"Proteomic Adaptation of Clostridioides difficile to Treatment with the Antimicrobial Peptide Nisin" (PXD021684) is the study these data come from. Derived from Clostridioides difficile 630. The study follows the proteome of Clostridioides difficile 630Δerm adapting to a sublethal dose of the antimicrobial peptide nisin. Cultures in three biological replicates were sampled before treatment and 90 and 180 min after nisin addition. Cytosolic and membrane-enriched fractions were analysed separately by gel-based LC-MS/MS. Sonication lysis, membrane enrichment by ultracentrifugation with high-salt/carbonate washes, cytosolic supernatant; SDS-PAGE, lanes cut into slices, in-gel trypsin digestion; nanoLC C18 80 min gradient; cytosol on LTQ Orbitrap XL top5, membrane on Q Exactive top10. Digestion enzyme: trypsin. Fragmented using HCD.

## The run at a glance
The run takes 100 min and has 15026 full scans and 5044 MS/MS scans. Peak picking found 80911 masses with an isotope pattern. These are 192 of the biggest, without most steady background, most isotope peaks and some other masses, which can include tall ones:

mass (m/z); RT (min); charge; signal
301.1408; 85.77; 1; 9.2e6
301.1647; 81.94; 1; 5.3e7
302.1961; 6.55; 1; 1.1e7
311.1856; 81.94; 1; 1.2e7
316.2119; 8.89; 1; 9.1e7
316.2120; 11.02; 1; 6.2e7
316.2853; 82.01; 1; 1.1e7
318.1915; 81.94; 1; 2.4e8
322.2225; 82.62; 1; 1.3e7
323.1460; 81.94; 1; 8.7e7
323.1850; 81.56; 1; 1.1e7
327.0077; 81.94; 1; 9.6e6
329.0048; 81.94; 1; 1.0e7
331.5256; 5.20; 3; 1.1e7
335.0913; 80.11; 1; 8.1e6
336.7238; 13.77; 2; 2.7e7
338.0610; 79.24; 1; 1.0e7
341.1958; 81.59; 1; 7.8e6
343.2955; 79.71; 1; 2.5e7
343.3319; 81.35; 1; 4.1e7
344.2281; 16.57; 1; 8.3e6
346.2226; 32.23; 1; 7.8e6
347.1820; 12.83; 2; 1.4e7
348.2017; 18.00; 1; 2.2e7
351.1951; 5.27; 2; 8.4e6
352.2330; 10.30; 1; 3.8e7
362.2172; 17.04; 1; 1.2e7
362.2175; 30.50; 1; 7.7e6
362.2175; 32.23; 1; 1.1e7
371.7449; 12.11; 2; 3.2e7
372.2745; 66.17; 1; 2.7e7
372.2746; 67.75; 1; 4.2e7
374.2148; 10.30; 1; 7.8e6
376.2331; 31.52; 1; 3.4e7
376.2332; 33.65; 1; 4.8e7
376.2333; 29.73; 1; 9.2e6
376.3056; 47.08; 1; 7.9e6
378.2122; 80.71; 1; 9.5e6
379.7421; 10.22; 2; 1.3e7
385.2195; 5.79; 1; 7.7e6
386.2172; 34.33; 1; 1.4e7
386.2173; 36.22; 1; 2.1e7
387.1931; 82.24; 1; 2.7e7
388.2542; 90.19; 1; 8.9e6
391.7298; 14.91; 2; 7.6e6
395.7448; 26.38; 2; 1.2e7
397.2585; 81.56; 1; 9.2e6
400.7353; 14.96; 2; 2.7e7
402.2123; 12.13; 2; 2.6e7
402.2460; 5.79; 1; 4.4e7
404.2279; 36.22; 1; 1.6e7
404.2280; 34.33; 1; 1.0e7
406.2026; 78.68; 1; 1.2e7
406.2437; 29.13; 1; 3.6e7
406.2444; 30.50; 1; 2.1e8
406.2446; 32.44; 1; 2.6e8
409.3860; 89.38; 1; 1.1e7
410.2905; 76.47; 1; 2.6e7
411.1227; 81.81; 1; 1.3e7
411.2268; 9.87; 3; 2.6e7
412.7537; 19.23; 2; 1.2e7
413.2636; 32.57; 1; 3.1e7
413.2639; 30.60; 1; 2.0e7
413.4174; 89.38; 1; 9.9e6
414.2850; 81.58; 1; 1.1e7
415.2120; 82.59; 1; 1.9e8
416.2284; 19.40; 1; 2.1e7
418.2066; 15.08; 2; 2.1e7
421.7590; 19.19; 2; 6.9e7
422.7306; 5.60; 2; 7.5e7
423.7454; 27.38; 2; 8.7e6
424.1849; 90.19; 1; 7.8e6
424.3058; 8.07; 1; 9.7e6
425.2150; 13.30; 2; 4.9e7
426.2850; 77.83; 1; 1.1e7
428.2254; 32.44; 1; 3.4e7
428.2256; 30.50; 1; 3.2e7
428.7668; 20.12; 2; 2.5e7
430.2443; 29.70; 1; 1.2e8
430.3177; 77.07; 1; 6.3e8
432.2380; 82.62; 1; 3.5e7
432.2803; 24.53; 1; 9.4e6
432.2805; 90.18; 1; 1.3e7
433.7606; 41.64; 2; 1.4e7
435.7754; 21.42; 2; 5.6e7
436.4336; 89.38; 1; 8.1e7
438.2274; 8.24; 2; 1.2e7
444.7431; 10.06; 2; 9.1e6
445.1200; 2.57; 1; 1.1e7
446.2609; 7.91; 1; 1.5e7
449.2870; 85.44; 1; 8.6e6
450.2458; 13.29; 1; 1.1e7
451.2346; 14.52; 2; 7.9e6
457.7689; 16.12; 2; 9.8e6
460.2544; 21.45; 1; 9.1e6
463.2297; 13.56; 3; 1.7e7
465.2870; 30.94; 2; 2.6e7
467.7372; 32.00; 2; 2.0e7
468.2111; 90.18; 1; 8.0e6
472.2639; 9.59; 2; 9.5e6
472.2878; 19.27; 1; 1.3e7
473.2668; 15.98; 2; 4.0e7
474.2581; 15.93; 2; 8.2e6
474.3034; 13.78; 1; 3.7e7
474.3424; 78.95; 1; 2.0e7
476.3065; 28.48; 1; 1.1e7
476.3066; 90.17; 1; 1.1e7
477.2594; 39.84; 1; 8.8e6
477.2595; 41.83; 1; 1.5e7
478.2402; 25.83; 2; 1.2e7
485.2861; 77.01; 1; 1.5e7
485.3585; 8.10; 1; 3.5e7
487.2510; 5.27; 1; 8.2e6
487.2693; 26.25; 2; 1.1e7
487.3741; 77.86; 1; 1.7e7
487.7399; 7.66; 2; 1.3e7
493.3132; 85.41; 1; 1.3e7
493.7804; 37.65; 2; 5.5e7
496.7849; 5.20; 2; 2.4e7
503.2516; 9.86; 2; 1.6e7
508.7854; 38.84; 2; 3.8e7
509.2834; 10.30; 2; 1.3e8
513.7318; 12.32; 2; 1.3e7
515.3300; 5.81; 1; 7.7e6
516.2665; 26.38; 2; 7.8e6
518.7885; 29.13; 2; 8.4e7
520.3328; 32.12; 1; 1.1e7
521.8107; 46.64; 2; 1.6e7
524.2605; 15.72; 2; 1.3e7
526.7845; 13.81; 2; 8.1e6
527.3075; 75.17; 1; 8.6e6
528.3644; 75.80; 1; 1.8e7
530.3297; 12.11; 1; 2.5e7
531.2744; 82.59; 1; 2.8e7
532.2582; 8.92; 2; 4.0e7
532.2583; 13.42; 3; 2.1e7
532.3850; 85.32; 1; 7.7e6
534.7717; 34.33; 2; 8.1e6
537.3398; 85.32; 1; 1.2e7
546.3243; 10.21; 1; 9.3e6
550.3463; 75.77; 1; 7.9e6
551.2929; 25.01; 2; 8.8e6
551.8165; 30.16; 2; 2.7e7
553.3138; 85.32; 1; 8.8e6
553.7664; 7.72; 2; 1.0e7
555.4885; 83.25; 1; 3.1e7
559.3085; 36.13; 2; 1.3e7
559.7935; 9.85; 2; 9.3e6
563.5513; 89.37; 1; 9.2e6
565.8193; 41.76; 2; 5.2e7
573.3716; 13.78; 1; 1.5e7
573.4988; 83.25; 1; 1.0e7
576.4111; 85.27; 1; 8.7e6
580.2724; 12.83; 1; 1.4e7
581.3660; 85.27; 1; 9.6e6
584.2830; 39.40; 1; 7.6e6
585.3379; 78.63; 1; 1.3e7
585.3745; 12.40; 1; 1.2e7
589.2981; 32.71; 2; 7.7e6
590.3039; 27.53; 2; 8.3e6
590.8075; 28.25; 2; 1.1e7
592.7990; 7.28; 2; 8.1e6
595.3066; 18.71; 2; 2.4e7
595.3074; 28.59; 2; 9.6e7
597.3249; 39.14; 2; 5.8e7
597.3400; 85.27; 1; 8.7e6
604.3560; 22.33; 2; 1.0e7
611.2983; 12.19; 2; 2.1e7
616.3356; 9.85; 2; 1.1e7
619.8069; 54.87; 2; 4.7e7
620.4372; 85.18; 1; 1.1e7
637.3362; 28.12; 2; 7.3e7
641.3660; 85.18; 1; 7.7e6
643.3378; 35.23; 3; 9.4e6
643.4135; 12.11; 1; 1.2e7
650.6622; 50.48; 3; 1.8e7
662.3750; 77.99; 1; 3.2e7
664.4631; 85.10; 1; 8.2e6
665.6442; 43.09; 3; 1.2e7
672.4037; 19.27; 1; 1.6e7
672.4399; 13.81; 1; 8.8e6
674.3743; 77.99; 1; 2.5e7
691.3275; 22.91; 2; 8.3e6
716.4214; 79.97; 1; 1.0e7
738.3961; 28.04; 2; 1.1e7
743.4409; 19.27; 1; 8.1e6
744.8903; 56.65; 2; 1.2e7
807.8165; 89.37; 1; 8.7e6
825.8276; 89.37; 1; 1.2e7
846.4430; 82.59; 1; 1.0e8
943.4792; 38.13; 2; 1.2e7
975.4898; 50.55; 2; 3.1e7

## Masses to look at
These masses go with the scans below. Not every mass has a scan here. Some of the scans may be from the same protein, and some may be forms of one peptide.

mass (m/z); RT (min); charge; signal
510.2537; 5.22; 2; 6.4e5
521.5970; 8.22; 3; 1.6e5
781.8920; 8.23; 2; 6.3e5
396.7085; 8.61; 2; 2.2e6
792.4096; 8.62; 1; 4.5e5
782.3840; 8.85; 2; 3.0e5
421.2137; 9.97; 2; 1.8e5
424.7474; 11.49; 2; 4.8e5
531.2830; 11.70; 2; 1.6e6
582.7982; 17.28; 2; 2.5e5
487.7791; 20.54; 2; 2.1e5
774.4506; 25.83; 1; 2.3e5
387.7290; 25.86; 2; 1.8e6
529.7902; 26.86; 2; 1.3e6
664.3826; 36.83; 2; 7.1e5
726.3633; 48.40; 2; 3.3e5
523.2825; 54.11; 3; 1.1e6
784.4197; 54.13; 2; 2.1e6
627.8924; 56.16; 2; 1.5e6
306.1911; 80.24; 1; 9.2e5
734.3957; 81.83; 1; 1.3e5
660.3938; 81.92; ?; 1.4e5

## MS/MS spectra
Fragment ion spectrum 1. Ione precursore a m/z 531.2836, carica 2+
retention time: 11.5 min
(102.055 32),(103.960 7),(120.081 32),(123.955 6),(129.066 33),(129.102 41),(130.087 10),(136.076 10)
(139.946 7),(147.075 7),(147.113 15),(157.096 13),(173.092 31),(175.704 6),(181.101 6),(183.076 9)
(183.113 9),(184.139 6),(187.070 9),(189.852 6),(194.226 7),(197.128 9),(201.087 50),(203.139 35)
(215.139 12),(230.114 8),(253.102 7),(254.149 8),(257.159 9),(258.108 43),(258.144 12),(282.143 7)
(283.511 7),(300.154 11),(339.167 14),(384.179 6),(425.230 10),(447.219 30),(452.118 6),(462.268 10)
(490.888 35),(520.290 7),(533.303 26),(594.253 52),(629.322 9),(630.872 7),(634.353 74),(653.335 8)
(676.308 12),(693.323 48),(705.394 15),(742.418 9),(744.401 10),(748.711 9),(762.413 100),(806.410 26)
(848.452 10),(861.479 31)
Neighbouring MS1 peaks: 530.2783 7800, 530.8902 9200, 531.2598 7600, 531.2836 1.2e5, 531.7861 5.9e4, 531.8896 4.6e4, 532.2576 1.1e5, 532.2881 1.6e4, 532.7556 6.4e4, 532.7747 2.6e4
Marked peaks:
- y4, 462.268
- y5 +A, 533.303
- y6 +T, 634.353
- y7 +A, 705.394
- y8 +G, 762.413
- y9 +V, 861.479
- b2 +EA, 201.087
- b3 +V, 300.154
- y8-H2O, 744.401
- b2-H2O, 183.076
- b3-H2O, 282.143
- b4-H2O, 339.167
- a1, 102.055
- a2, 173.092
- GAT internal, 230.114
Candidate peptides: {"EAVGATASISR": 0.99}
Source protein: Membrane protein (CD630_05300, Q188X5)

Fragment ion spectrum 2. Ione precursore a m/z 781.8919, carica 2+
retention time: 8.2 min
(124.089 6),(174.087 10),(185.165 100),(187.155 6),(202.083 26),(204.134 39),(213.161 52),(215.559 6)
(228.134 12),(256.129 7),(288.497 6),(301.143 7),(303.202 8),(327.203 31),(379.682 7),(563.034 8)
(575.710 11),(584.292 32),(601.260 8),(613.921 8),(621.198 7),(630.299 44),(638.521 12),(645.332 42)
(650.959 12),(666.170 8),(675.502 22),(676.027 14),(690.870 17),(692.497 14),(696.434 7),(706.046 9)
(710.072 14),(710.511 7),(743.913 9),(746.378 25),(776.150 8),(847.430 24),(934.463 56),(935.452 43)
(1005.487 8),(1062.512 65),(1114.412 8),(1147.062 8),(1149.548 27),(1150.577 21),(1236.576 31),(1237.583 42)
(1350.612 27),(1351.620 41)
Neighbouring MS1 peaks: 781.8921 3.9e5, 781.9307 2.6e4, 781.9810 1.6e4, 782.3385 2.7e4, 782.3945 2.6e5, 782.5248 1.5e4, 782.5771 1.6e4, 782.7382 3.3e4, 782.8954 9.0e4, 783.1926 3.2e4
Marked peaks:
- y2 +GK, 204.134
- y3 +V, 303.202
- y7, 645.332
- y8 +T, 746.378
- y9 +T, 847.430
- y10 +S, 934.463
- y11 +A, 1005.487
- y12 +G, 1062.512
- y13 +S, 1149.548
- y14 +S, 1236.576
- y15 +N, 1350.612
- b2 +VI, 213.161
- b3 +N, 327.203
- a2, 185.165
- NS-CO internal, 174.087
- NS internal, 202.083
- IN internal, 228.134
- y14 isotope, 1237.583
- y15 isotope, 1351.620
Candidate peptides: {"VINSSGASTTGGNNVGK": 0.99}
Source protein: PTS system, fructose-like IIC component (CD630_24860, Q182H2)

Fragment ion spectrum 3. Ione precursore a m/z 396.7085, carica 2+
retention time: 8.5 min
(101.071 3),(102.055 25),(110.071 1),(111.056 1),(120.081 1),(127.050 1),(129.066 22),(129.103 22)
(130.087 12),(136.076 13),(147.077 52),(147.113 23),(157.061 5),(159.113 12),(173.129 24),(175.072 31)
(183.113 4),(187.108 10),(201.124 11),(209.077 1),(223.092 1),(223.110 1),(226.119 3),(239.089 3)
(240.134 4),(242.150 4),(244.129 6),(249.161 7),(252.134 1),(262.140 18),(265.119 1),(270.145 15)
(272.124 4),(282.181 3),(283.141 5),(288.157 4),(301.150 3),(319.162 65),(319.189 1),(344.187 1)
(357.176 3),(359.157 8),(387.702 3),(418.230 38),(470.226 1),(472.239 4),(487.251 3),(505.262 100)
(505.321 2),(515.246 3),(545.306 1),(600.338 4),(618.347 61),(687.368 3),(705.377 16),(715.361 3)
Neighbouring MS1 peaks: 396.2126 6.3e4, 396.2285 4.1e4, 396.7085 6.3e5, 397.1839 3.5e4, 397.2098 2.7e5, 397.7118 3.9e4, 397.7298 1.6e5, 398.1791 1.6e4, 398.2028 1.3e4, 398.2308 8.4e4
Marked peaks:
- y1 +K, 147.113
- y2 +D, 262.140
- y3 +G, 319.162
- y4 +V, 418.230
- y5 +S, 505.262
- y6 +L, 618.347
- y7 +S, 705.377
- b2 +SS, 175.072
- b3 +L, 288.157
- y1-H2O, 129.103
- y1-NH3, 130.087
- y2-H2O, 244.129
- y3-H2O, 301.150
- y5-H2O, 487.251
- y6-H2O, 600.338
- y7-H2O, 687.368
- y7-H2O^2, 344.187
- b2-H2O, 157.061
- b3-H2O, 270.145
- b4-H2O, 357.176
- a2, 147.077
- parent-H2O^2, 387.702
- SV-CO internal, 159.113
- SL-CO internal, 173.129
- SL-H2O internal, 183.113
- SV internal, 187.108
- SL internal, 201.124
- VGD internal, 272.124
- SVGD internal, 359.157
Candidate peptides: {"SSLSVGDK": 0.99}
Source protein: Preprotein translocase, yajc subunit (CD630_28010, Q183N6)

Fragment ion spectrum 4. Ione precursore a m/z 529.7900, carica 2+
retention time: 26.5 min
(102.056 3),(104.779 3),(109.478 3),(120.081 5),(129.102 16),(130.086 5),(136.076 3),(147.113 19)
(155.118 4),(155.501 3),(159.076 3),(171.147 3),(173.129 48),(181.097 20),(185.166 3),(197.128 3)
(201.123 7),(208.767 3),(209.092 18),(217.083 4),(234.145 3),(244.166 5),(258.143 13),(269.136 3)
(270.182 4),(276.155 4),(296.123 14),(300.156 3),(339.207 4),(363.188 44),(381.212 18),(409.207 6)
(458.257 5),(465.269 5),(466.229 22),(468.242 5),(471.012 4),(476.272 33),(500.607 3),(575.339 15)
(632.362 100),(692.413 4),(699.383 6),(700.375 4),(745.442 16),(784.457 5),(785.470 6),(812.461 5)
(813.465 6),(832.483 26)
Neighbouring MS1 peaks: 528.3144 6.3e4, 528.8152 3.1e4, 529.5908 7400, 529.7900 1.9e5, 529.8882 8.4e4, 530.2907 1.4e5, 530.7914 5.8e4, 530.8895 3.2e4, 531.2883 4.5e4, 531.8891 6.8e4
Marked peaks:
- y1 +K, 147.113
- y2 +E, 276.155
- y3 +S, 363.188
- y4 +I, 476.272
- y5 +V, 575.339
- y6 +G, 632.362
- y7 +L, 745.442
- y8 +S, 832.483
- y9^2 +P, 465.269
- y1-H2O, 129.102
- y1-NH3, 130.086
- y2-H2O, 258.143
- y4-H2O, 458.257
- b2-H2O, 209.092
- b3-H2O, 296.123
- b4-H2O, 409.207
- b5-H2O, 466.229
- a1, 102.056
- SL-CO internal, 173.129
- SL internal, 201.123
- SE internal, 217.083
- LGV internal, 270.182
Candidate peptides: {"EPSLGVISEK": 0.99}
Source protein: Membrane protein (CD630_05300, Q188X5)

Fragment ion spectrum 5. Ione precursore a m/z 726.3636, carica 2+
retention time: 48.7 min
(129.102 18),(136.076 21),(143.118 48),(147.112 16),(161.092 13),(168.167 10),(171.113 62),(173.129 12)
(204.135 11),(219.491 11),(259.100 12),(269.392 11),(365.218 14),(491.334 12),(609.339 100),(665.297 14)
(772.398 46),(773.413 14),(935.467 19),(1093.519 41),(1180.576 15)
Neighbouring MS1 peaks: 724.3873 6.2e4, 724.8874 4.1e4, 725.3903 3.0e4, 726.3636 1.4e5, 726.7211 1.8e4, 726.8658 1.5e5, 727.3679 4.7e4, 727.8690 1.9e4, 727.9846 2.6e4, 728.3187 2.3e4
Marked peaks:
- y1 +K, 147.112
- y3 +AF, 365.218
- y5 +PF, 609.339
- y6 +Y, 772.398
- y7 +Y, 935.467
- y9 +GT, 1093.519
- y10 +S, 1180.576
- b2 +VA, 171.113
- y1-H2O, 129.102
- a2, 143.118
- imm(Y), 136.076
Candidate peptides: {"VATSGTYYPFAFK": 0.99}
Source protein: ABC-type transport system,cystine/aminoacid-family extracellular solute-binding protein (CD630_21770, Q185W5)

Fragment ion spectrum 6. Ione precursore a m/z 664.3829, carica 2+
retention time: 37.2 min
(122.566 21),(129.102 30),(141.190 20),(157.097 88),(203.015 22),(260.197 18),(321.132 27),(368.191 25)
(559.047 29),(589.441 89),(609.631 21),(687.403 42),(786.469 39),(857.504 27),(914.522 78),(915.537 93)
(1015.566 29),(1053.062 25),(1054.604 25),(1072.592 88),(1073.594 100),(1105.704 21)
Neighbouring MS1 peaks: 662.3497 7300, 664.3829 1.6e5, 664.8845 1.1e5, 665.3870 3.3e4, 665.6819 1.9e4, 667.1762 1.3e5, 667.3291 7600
Marked peaks:
- y2 +LK, 260.197
- y6, 687.403
- y7 +V, 786.469
- y8 +A, 857.504
- y9 +G, 914.522
- y10 +T, 1015.566
- y11 +G, 1072.592
- b2 +VG, 157.097
- y11-H2O, 1054.604
- a2, 129.102
- y11 isotope, 1073.594
Candidate peptides: {"VGVGTGAVANEILK": 0.99}
Source protein: ABC-type transport system,cystine/aminoacid-family extracellular solute-binding protein (CD630_21770, Q185W5)

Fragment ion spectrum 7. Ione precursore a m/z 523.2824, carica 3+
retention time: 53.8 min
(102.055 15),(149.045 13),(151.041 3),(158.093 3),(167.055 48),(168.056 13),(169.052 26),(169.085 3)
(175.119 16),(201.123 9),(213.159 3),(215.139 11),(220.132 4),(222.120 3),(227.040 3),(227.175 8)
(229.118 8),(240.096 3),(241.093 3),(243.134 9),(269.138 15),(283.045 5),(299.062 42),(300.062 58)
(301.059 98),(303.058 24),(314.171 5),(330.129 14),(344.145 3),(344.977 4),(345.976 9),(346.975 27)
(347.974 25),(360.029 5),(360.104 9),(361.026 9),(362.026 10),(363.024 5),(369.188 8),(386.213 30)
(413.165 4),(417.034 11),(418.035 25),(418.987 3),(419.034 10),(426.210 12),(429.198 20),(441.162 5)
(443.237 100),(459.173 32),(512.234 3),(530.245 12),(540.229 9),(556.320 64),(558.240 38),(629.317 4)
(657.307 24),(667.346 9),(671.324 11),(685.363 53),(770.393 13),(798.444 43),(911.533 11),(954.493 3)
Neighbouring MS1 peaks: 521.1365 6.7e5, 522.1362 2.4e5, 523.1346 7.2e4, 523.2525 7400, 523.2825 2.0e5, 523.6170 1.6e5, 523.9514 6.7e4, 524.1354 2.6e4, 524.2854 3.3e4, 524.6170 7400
Marked peaks:
- y1 +R, 175.119
- y3 +PN, 386.213
- y4 +G, 443.237
- y4^2, 222.120
- y5 +L, 556.320
- y6 +E, 685.363
- y7 +L, 798.444
- y8 +I, 911.533
- b2 +VE, 229.118
- b3 +D, 344.145
- b4 +D, 459.173
- b5 +V, 558.240
- b6 +V, 657.307
- b7 +I, 770.393
- y1-NH3, 158.093
- y3-NH3, 369.188
- y4-NH3, 426.210
- y6-H2O, 667.346
- b4-H2O, 441.162
- b5-H2O, 540.229
- a2, 201.123
- a5, 530.245
- a6, 629.317
- VI internal, 213.159
- LE-CO internal, 215.139
- IL internal, 227.175
- LE internal, 243.134
- DVV internal, 314.171
- DDV internal, 330.129
- EDD internal, 360.104
- DDVV internal, 429.198
- imm(E), 102.055
Candidate peptides: {"VEDDVVILELGPNR": 0.99}
Source protein: Preprotein translocase, yajc subunit (CD630_28010, Q183N6)

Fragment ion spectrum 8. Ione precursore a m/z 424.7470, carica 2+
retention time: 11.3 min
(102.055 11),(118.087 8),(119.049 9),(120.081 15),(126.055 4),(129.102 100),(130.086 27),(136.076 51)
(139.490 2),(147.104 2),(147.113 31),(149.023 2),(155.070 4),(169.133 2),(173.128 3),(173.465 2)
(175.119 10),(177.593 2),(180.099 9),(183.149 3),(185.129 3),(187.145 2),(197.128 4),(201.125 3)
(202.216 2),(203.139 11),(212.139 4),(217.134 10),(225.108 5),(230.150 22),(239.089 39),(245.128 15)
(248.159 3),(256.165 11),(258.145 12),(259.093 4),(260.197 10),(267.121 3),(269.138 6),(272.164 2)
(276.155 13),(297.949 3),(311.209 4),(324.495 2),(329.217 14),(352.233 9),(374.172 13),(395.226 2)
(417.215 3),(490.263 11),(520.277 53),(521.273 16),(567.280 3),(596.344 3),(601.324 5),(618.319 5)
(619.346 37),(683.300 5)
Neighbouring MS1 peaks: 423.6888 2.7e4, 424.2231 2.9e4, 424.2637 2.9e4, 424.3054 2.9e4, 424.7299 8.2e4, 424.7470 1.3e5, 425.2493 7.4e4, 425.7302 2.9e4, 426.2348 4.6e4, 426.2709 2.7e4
Marked peaks:
- y1 +K, 147.113
- y2 +E, 276.155
- y4 +PF, 520.277
- y5 +V, 619.346
- b2 +TK, 230.150
- b3 +V, 329.217
- y1-H2O, 129.102
- y1-NH3, 130.086
- y2-H2O, 258.145
- b2-H2O, 212.139
- b3-H2O, 311.209
- PFE internal, 374.172
- imm(E), 102.055
- imm(F), 120.081
Candidate peptides: {"TKVPFEK": 0.90}
Source protein: Preprotein translocase, yajc subunit (CD630_28010, Q183N6)

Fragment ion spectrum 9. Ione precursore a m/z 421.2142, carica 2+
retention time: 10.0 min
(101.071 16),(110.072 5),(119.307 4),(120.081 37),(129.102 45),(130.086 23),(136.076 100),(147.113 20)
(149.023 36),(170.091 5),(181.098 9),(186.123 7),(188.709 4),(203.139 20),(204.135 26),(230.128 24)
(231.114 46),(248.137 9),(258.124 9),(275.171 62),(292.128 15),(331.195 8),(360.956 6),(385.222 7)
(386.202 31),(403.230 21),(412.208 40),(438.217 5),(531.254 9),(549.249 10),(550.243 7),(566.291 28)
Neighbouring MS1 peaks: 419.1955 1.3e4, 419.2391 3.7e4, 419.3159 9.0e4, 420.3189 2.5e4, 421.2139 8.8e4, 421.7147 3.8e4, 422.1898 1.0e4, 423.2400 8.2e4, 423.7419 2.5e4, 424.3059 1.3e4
Marked peaks:
- y1 +K, 147.113
- y2 +G, 204.135
- y3 +A, 275.171
- y4 +Q, 403.230
- y5 +Y, 566.291
- y1-H2O, 129.102
- y1-NH3, 130.086
- y2-H2O, 186.123
- y4-H2O, 385.222
- y4-NH3, 386.202
- b2-H2O, 258.124
- b4-H2O, 549.249
- a1, 101.071
- a2, 248.137
- parent-H2O^2, 412.208
- YQ internal, 292.128
- imm(F), 120.081
- imm(Y), 136.076
Candidate peptides: {"QFYQAGK": 0.95}
Source protein: PTS system, fructose-like IIC component (CD630_24860, Q182H2)

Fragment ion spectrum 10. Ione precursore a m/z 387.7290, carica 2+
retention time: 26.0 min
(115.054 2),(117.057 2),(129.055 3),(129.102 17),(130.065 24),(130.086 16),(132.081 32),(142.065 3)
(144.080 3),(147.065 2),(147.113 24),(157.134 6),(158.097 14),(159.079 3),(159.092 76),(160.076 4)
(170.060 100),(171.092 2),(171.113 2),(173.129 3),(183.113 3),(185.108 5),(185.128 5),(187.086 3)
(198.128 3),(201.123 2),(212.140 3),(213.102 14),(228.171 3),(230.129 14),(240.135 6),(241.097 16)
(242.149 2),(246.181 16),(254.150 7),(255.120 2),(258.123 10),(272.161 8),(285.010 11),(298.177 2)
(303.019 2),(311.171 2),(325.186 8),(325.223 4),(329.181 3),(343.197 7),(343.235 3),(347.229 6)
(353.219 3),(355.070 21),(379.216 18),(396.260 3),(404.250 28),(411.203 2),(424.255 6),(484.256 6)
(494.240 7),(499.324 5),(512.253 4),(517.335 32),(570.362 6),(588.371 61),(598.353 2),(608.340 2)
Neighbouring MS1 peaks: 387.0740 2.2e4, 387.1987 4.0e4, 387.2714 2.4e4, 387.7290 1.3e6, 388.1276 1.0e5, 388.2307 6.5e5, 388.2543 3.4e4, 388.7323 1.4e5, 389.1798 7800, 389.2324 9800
Marked peaks:
- y1 +K, 147.113
- y2 +V, 246.181
- y3 +T, 347.229
- y4 +G, 404.250
- y5 +I, 517.335
- y6 +A, 588.371
- b2 +WA, 258.123
- y1-H2O, 129.102
- y1-NH3, 130.086
- y2-H2O, 228.171
- y5-H2O, 499.324
- y6-H2O, 570.362
- a2, 230.129
- parent-NH3^2, 379.216
- AI-CO internal, 157.134
- IG internal, 171.113
- TV-CO internal, 173.129
- TV-H2O internal, 183.113
- AI internal, 185.128
- TV internal, 201.123
- AIG internal, 242.149
- IGT-H2O internal, 254.150
- IGT internal, 272.161
- AIGT internal, 343.197
- imm(W), 159.092
Candidate peptides: {"WAIGTVK": 0.99}
Source protein: Preprotein translocase, yajc subunit (CD630_28010, Q183N6)

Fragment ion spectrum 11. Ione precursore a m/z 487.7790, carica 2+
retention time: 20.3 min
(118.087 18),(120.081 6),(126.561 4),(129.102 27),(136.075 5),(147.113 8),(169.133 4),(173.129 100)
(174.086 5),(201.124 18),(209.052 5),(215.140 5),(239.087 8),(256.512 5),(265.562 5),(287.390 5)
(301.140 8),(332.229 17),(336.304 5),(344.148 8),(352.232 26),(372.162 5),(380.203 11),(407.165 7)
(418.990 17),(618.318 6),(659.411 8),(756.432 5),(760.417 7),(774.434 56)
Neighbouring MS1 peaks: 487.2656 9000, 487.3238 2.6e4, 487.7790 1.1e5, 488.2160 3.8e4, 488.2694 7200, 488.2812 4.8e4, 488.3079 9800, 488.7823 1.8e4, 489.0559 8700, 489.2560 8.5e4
Marked peaks:
- y1 +K, 147.113
- y3 +GK, 332.229
- y6 +DLV, 659.411
- y7 +D, 774.434
- b2 +SI, 201.124
- y1-H2O, 129.102
- y7-H2O, 756.432
- a2, 173.129
- IDD internal, 344.148
Candidate peptides: {"SIDDLVGKK": 0.75}
Source protein: ABC-type transport system,cystine/aminoacid-family extracellular solute-binding protein (CD630_21770, Q185W5), if the peptide is right

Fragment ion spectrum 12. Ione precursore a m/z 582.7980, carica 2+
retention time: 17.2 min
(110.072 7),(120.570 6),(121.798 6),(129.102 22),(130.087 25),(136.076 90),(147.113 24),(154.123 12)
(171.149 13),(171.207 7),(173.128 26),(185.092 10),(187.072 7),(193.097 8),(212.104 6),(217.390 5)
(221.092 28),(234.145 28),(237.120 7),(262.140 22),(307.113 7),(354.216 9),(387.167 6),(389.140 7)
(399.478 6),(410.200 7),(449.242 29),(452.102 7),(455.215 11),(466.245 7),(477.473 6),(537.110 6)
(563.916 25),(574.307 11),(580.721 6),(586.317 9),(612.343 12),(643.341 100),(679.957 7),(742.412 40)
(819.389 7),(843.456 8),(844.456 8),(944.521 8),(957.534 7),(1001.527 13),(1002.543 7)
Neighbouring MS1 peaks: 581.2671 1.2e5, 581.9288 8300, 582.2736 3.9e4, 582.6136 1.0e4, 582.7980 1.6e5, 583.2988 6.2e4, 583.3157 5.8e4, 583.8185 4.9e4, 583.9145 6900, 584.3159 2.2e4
Marked peaks:
- y1 +K, 147.113
- y2 +D, 262.140
- y5 +PNI, 586.317
- y6 +G, 643.341
- y7 +V, 742.412
- y8 +T, 843.456
- y10 +GT, 1001.527
- b2 +YG, 221.092
- y1-H2O, 129.102
- y1-NH3, 130.087
- a2, 193.097
- PN internal, 212.104
- imm(Y), 136.076
- y8 isotope, 844.456
Candidate peptides: {"YGTTVGPNIDK": 0.99}
Source protein: Membrane protein (CD630_05300, Q188X5)

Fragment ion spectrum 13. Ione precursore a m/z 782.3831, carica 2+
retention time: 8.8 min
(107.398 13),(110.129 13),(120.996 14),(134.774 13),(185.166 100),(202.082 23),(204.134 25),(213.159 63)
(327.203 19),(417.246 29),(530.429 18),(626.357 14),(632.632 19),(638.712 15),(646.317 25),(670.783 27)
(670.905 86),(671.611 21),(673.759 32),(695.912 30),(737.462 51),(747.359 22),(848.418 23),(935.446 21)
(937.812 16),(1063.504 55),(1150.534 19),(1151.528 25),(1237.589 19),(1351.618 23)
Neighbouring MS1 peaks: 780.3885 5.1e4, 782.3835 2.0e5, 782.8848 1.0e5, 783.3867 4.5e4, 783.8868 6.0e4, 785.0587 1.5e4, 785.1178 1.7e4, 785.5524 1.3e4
Compared with scan 2, the neutral mass is about 0.98 Da heavier. Recurring here: scan 2's b2, b3 and y2. Shifted by that mass: that scan's y7 to 646.317, y8 to 747.359, y9 to 848.418, y10 to 935.446, y12 to 1063.504.
Marked peaks:
- y2 +GK, 204.134
- y4 +NV, 417.246
- y7 +GGN[+0.9840], 646.317
- y8 +T, 747.359
- y9 +T, 848.418
- y10 +S, 935.446
- y12 +GA, 1063.504
- y13 +S, 1150.534
- y14 +S, 1237.589
- y15 +N, 1351.618
- b2 +VI, 213.159
- b3 +N, 327.203
- a2, 185.166
- NS internal, 202.082
- y13 isotope, 1151.528
Candidate peptides: {"VINSSGASTTGGN[+0.9840]NVGK": 0.95}
Source protein: PTS system, fructose-like IIC component (CD630_24860, Q182H2)

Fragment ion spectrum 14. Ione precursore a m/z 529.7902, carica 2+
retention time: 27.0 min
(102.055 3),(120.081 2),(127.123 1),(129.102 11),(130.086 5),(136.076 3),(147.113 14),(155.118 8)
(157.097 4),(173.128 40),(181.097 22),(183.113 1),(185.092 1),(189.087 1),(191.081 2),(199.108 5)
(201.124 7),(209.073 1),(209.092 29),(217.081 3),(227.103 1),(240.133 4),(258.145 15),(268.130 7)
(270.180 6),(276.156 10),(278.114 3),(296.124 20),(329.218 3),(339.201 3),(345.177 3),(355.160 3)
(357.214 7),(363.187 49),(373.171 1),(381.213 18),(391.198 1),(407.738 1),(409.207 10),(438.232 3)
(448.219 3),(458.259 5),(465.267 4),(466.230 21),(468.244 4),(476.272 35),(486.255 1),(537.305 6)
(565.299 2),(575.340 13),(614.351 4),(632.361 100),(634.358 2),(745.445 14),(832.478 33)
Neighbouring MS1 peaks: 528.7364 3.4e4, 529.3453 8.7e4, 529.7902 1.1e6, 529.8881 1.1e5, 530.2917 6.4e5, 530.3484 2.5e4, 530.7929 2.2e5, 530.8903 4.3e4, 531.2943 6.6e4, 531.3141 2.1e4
The same precursor as scan 4. The peaks in common include that scan's y2, y3, y4, y5, y6, y7, y8 and y9^2.
Marked peaks:
- y1 +K, 147.113
- y2 +E, 276.156
- y3 +S, 363.187
- y4 +I, 476.272
- y5 +V, 575.340
- y6 +G, 632.361
- y7 +L, 745.445
- y8 +S, 832.478
- y9^2 +P, 465.267
- b2 +EP, 227.103
- y1-H2O, 129.102
- y1-NH3, 130.086
- y2-H2O, 258.145
- y3-H2O, 345.177
- y4-H2O, 458.259
- y6-H2O, 614.351
- y8-H2O^2, 407.738
- b2-H2O, 209.092
- b3-H2O, 296.124
- b4-H2O, 409.207
- b5-H2O, 466.230
- b6-H2O, 565.299
- a1, 102.055
- a2, 199.108
- GV internal, 157.097
- SL-CO internal, 173.128
- SL-H2O internal, 183.113
- PS internal, 185.092
- SE-CO internal, 189.087
- SL internal, 201.124
- SE internal, 217.081
- LGV internal, 270.180
- SLGV internal, 357.214
Candidate peptides: {"EPSLGVISEK": 0.99}
Source protein: Membrane protein (CD630_05300, Q188X5)

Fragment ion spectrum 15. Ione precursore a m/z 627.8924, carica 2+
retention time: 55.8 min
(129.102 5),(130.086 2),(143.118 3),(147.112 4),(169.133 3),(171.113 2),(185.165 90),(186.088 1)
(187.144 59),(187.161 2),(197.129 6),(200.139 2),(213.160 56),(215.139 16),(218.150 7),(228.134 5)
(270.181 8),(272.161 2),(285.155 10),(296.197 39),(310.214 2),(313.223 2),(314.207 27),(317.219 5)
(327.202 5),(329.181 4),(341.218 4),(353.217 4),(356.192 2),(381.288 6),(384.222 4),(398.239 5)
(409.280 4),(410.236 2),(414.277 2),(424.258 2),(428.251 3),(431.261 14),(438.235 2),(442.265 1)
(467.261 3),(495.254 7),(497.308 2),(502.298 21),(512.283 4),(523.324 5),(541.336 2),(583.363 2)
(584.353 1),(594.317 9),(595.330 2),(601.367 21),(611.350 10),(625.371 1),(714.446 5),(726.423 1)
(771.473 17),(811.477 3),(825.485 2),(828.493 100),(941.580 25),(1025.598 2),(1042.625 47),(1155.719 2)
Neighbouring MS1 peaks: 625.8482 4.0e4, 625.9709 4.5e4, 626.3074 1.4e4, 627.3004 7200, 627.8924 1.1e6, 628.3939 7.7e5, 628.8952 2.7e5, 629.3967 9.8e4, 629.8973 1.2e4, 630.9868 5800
Marked peaks:
- y1 +K, 147.112
- y2 +A, 218.150
- y3 +V, 317.219
- y4 +N, 431.261
- y5 +A, 502.298
- y6 +V, 601.367
- y7 +I, 714.446
- y8 +G, 771.473
- y9 +G, 828.493
- y10 +I, 941.580
- y11 +T, 1042.625
- y12 +I, 1155.719
- b2 +VI, 213.160
- b3 +T, 314.207
- b6 +IGG, 541.336
- y1-H2O, 129.102
- y1-NH3, 130.086
- y2-H2O, 200.139
- y11-NH3, 1025.598
- b3-H2O, 296.197
- b4-H2O, 409.280
- b6-H2O, 523.324
- a2, 185.165
- IG-CO internal, 143.118
- IG internal, 171.113
- AN internal, 186.088
- IT-CO internal, 187.144
- IT-H2O internal, 197.129
- IT internal, 215.139
- IGG internal, 228.134
- GIV internal, 270.181
- TIG internal, 272.161
- VAN internal, 285.155
- GGIV internal, 327.202
- TIGG internal, 329.181
- IGGI internal, 341.218
- ANVA internal, 356.192
- VANV internal, 384.222
- IVAN internal, 398.239
Candidate peptides: {"VITIGGIVANVAK": 0.99}
Source protein: Preprotein translocase, yajc subunit (CD630_28010, Q183N6)

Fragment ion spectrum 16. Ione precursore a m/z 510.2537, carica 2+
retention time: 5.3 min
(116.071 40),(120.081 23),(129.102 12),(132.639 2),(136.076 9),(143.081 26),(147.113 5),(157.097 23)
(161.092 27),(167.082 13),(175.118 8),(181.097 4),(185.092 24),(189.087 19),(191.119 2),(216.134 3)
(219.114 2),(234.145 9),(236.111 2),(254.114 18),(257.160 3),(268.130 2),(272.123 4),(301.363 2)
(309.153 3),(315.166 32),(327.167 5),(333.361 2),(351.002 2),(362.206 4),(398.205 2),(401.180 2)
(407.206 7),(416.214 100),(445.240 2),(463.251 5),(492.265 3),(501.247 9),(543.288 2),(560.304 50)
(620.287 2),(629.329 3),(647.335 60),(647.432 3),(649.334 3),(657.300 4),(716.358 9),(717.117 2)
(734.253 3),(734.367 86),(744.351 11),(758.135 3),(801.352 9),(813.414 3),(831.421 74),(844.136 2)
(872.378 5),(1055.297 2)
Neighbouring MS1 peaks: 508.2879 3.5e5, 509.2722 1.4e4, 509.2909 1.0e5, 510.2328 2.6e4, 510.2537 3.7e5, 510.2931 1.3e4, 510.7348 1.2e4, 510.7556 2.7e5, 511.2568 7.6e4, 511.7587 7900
Marked peaks:
- y1 +K, 147.113
- y2 +S, 234.145
- y3 +Q, 362.206
- y4 +T, 463.251
- y5 +P, 560.304
- y6 +S, 647.335
- y7 +S, 734.367
- y8 +P, 831.421
- y8^2, 416.214
- b2 +ST, 189.087
- y1-H2O, 129.102
- y2-H2O, 216.134
- y4-H2O, 445.240
- y6-H2O, 629.329
- y6-H2O^2, 315.166
- y7-H2O, 716.358
- y8-H2O, 813.414
- y8-H2O^2, 407.206
- b3-H2O, 268.130
- a2, 161.092
- parent-H2O^2, 501.247
- PS-CO internal, 157.097
- PS-H2O internal, 167.082
- PS internal, 185.092
- PSS-H2O internal, 254.114
- PSS internal, 272.123
- PTQ-H2O internal, 309.153
- PTQ internal, 327.167
Candidate peptides: {"STPSSPTQSK": 0.99}
Source protein: PTS system, fructose-like IIC component (CD630_24860, Q182H2)

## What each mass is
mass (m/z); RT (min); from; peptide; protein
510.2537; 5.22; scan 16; STPSSPTQSK; PTS system, fructose-like IIC component (Q182H2)
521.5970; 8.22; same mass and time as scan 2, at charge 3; VINSSGASTTGGNNVGK; PTS system, fructose-like IIC component (Q182H2)
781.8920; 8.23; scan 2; VINSSGASTTGGNNVGK; PTS system, fructose-like IIC component (Q182H2)
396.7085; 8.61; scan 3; SSLSVGDK; Preprotein translocase, yajc subunit (Q183N6)
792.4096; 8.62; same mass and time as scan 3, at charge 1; SSLSVGDK; Preprotein translocase, yajc subunit (Q183N6)
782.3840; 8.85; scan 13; VINSSGASTTGGN[+0.9840]NVGK; PTS system, fructose-like IIC component (Q182H2)
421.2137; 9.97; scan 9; QFYQAGK; PTS system, fructose-like IIC component (Q182H2)
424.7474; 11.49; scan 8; TKVPFEK; Preprotein translocase, yajc subunit (Q183N6)
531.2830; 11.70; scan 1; EAVGATASISR; Membrane protein (Q188X5)
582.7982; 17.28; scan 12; YGTTVGPNIDK; Membrane protein (Q188X5)
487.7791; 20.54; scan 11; SIDDLVGKK (uncertain); ABC-type transport system,cystine/aminoacid-family extracellular solute-binding protein (Q185W5), if the peptide is right
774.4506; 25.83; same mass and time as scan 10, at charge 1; WAIGTVK; Preprotein translocase, yajc subunit (Q183N6)
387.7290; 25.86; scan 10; WAIGTVK; Preprotein translocase, yajc subunit (Q183N6)
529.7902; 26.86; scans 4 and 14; EPSLGVISEK; Membrane protein (Q188X5)
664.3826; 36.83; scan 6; VGVGTGAVANEILK; ABC-type transport system,cystine/aminoacid-family extracellular solute-binding protein (Q185W5)
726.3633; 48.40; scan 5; VATSGTYYPFAFK; ABC-type transport system,cystine/aminoacid-family extracellular solute-binding protein (Q185W5)
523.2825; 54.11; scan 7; VEDDVVILELGPNR; Preprotein translocase, yajc subunit (Q183N6)
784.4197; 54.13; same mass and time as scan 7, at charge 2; VEDDVVILELGPNR; Preprotein translocase, yajc subunit (Q183N6)
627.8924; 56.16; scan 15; VITIGGIVANVAK; Preprotein translocase, yajc subunit (Q183N6)
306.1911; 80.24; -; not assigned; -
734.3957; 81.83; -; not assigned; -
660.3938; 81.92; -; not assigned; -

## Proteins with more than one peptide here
- Scans 1, 4, 12 and 14: 3 peptides of Membrane protein (CD630_05300, Q188X5). These scans cover residues 91-101 and 135-155 of its 283 residues.
- Scans 2, 9, 13 and 16: 3 peptides of PTS system, fructose-like IIC component (CD630_24860, Q182H2). These scans cover residues 7-33 and 314-320 of its 420 residues.
- Scans 3, 7, 8, 10 and 15: 5 peptides of Preprotein translocase, yajc subunit (CD630_28010, Q183N6). These scans cover residues 40-88 of its 97 residues.
- Scans 5 and 6: 2 peptides of ABC-type transport system,cystine/aminoacid-family extracellular solute-binding protein (CD630_21770, Q185W5). These scans cover residues 37-49 and 142-155 of its 267 residues. Scan 11 may belong here too.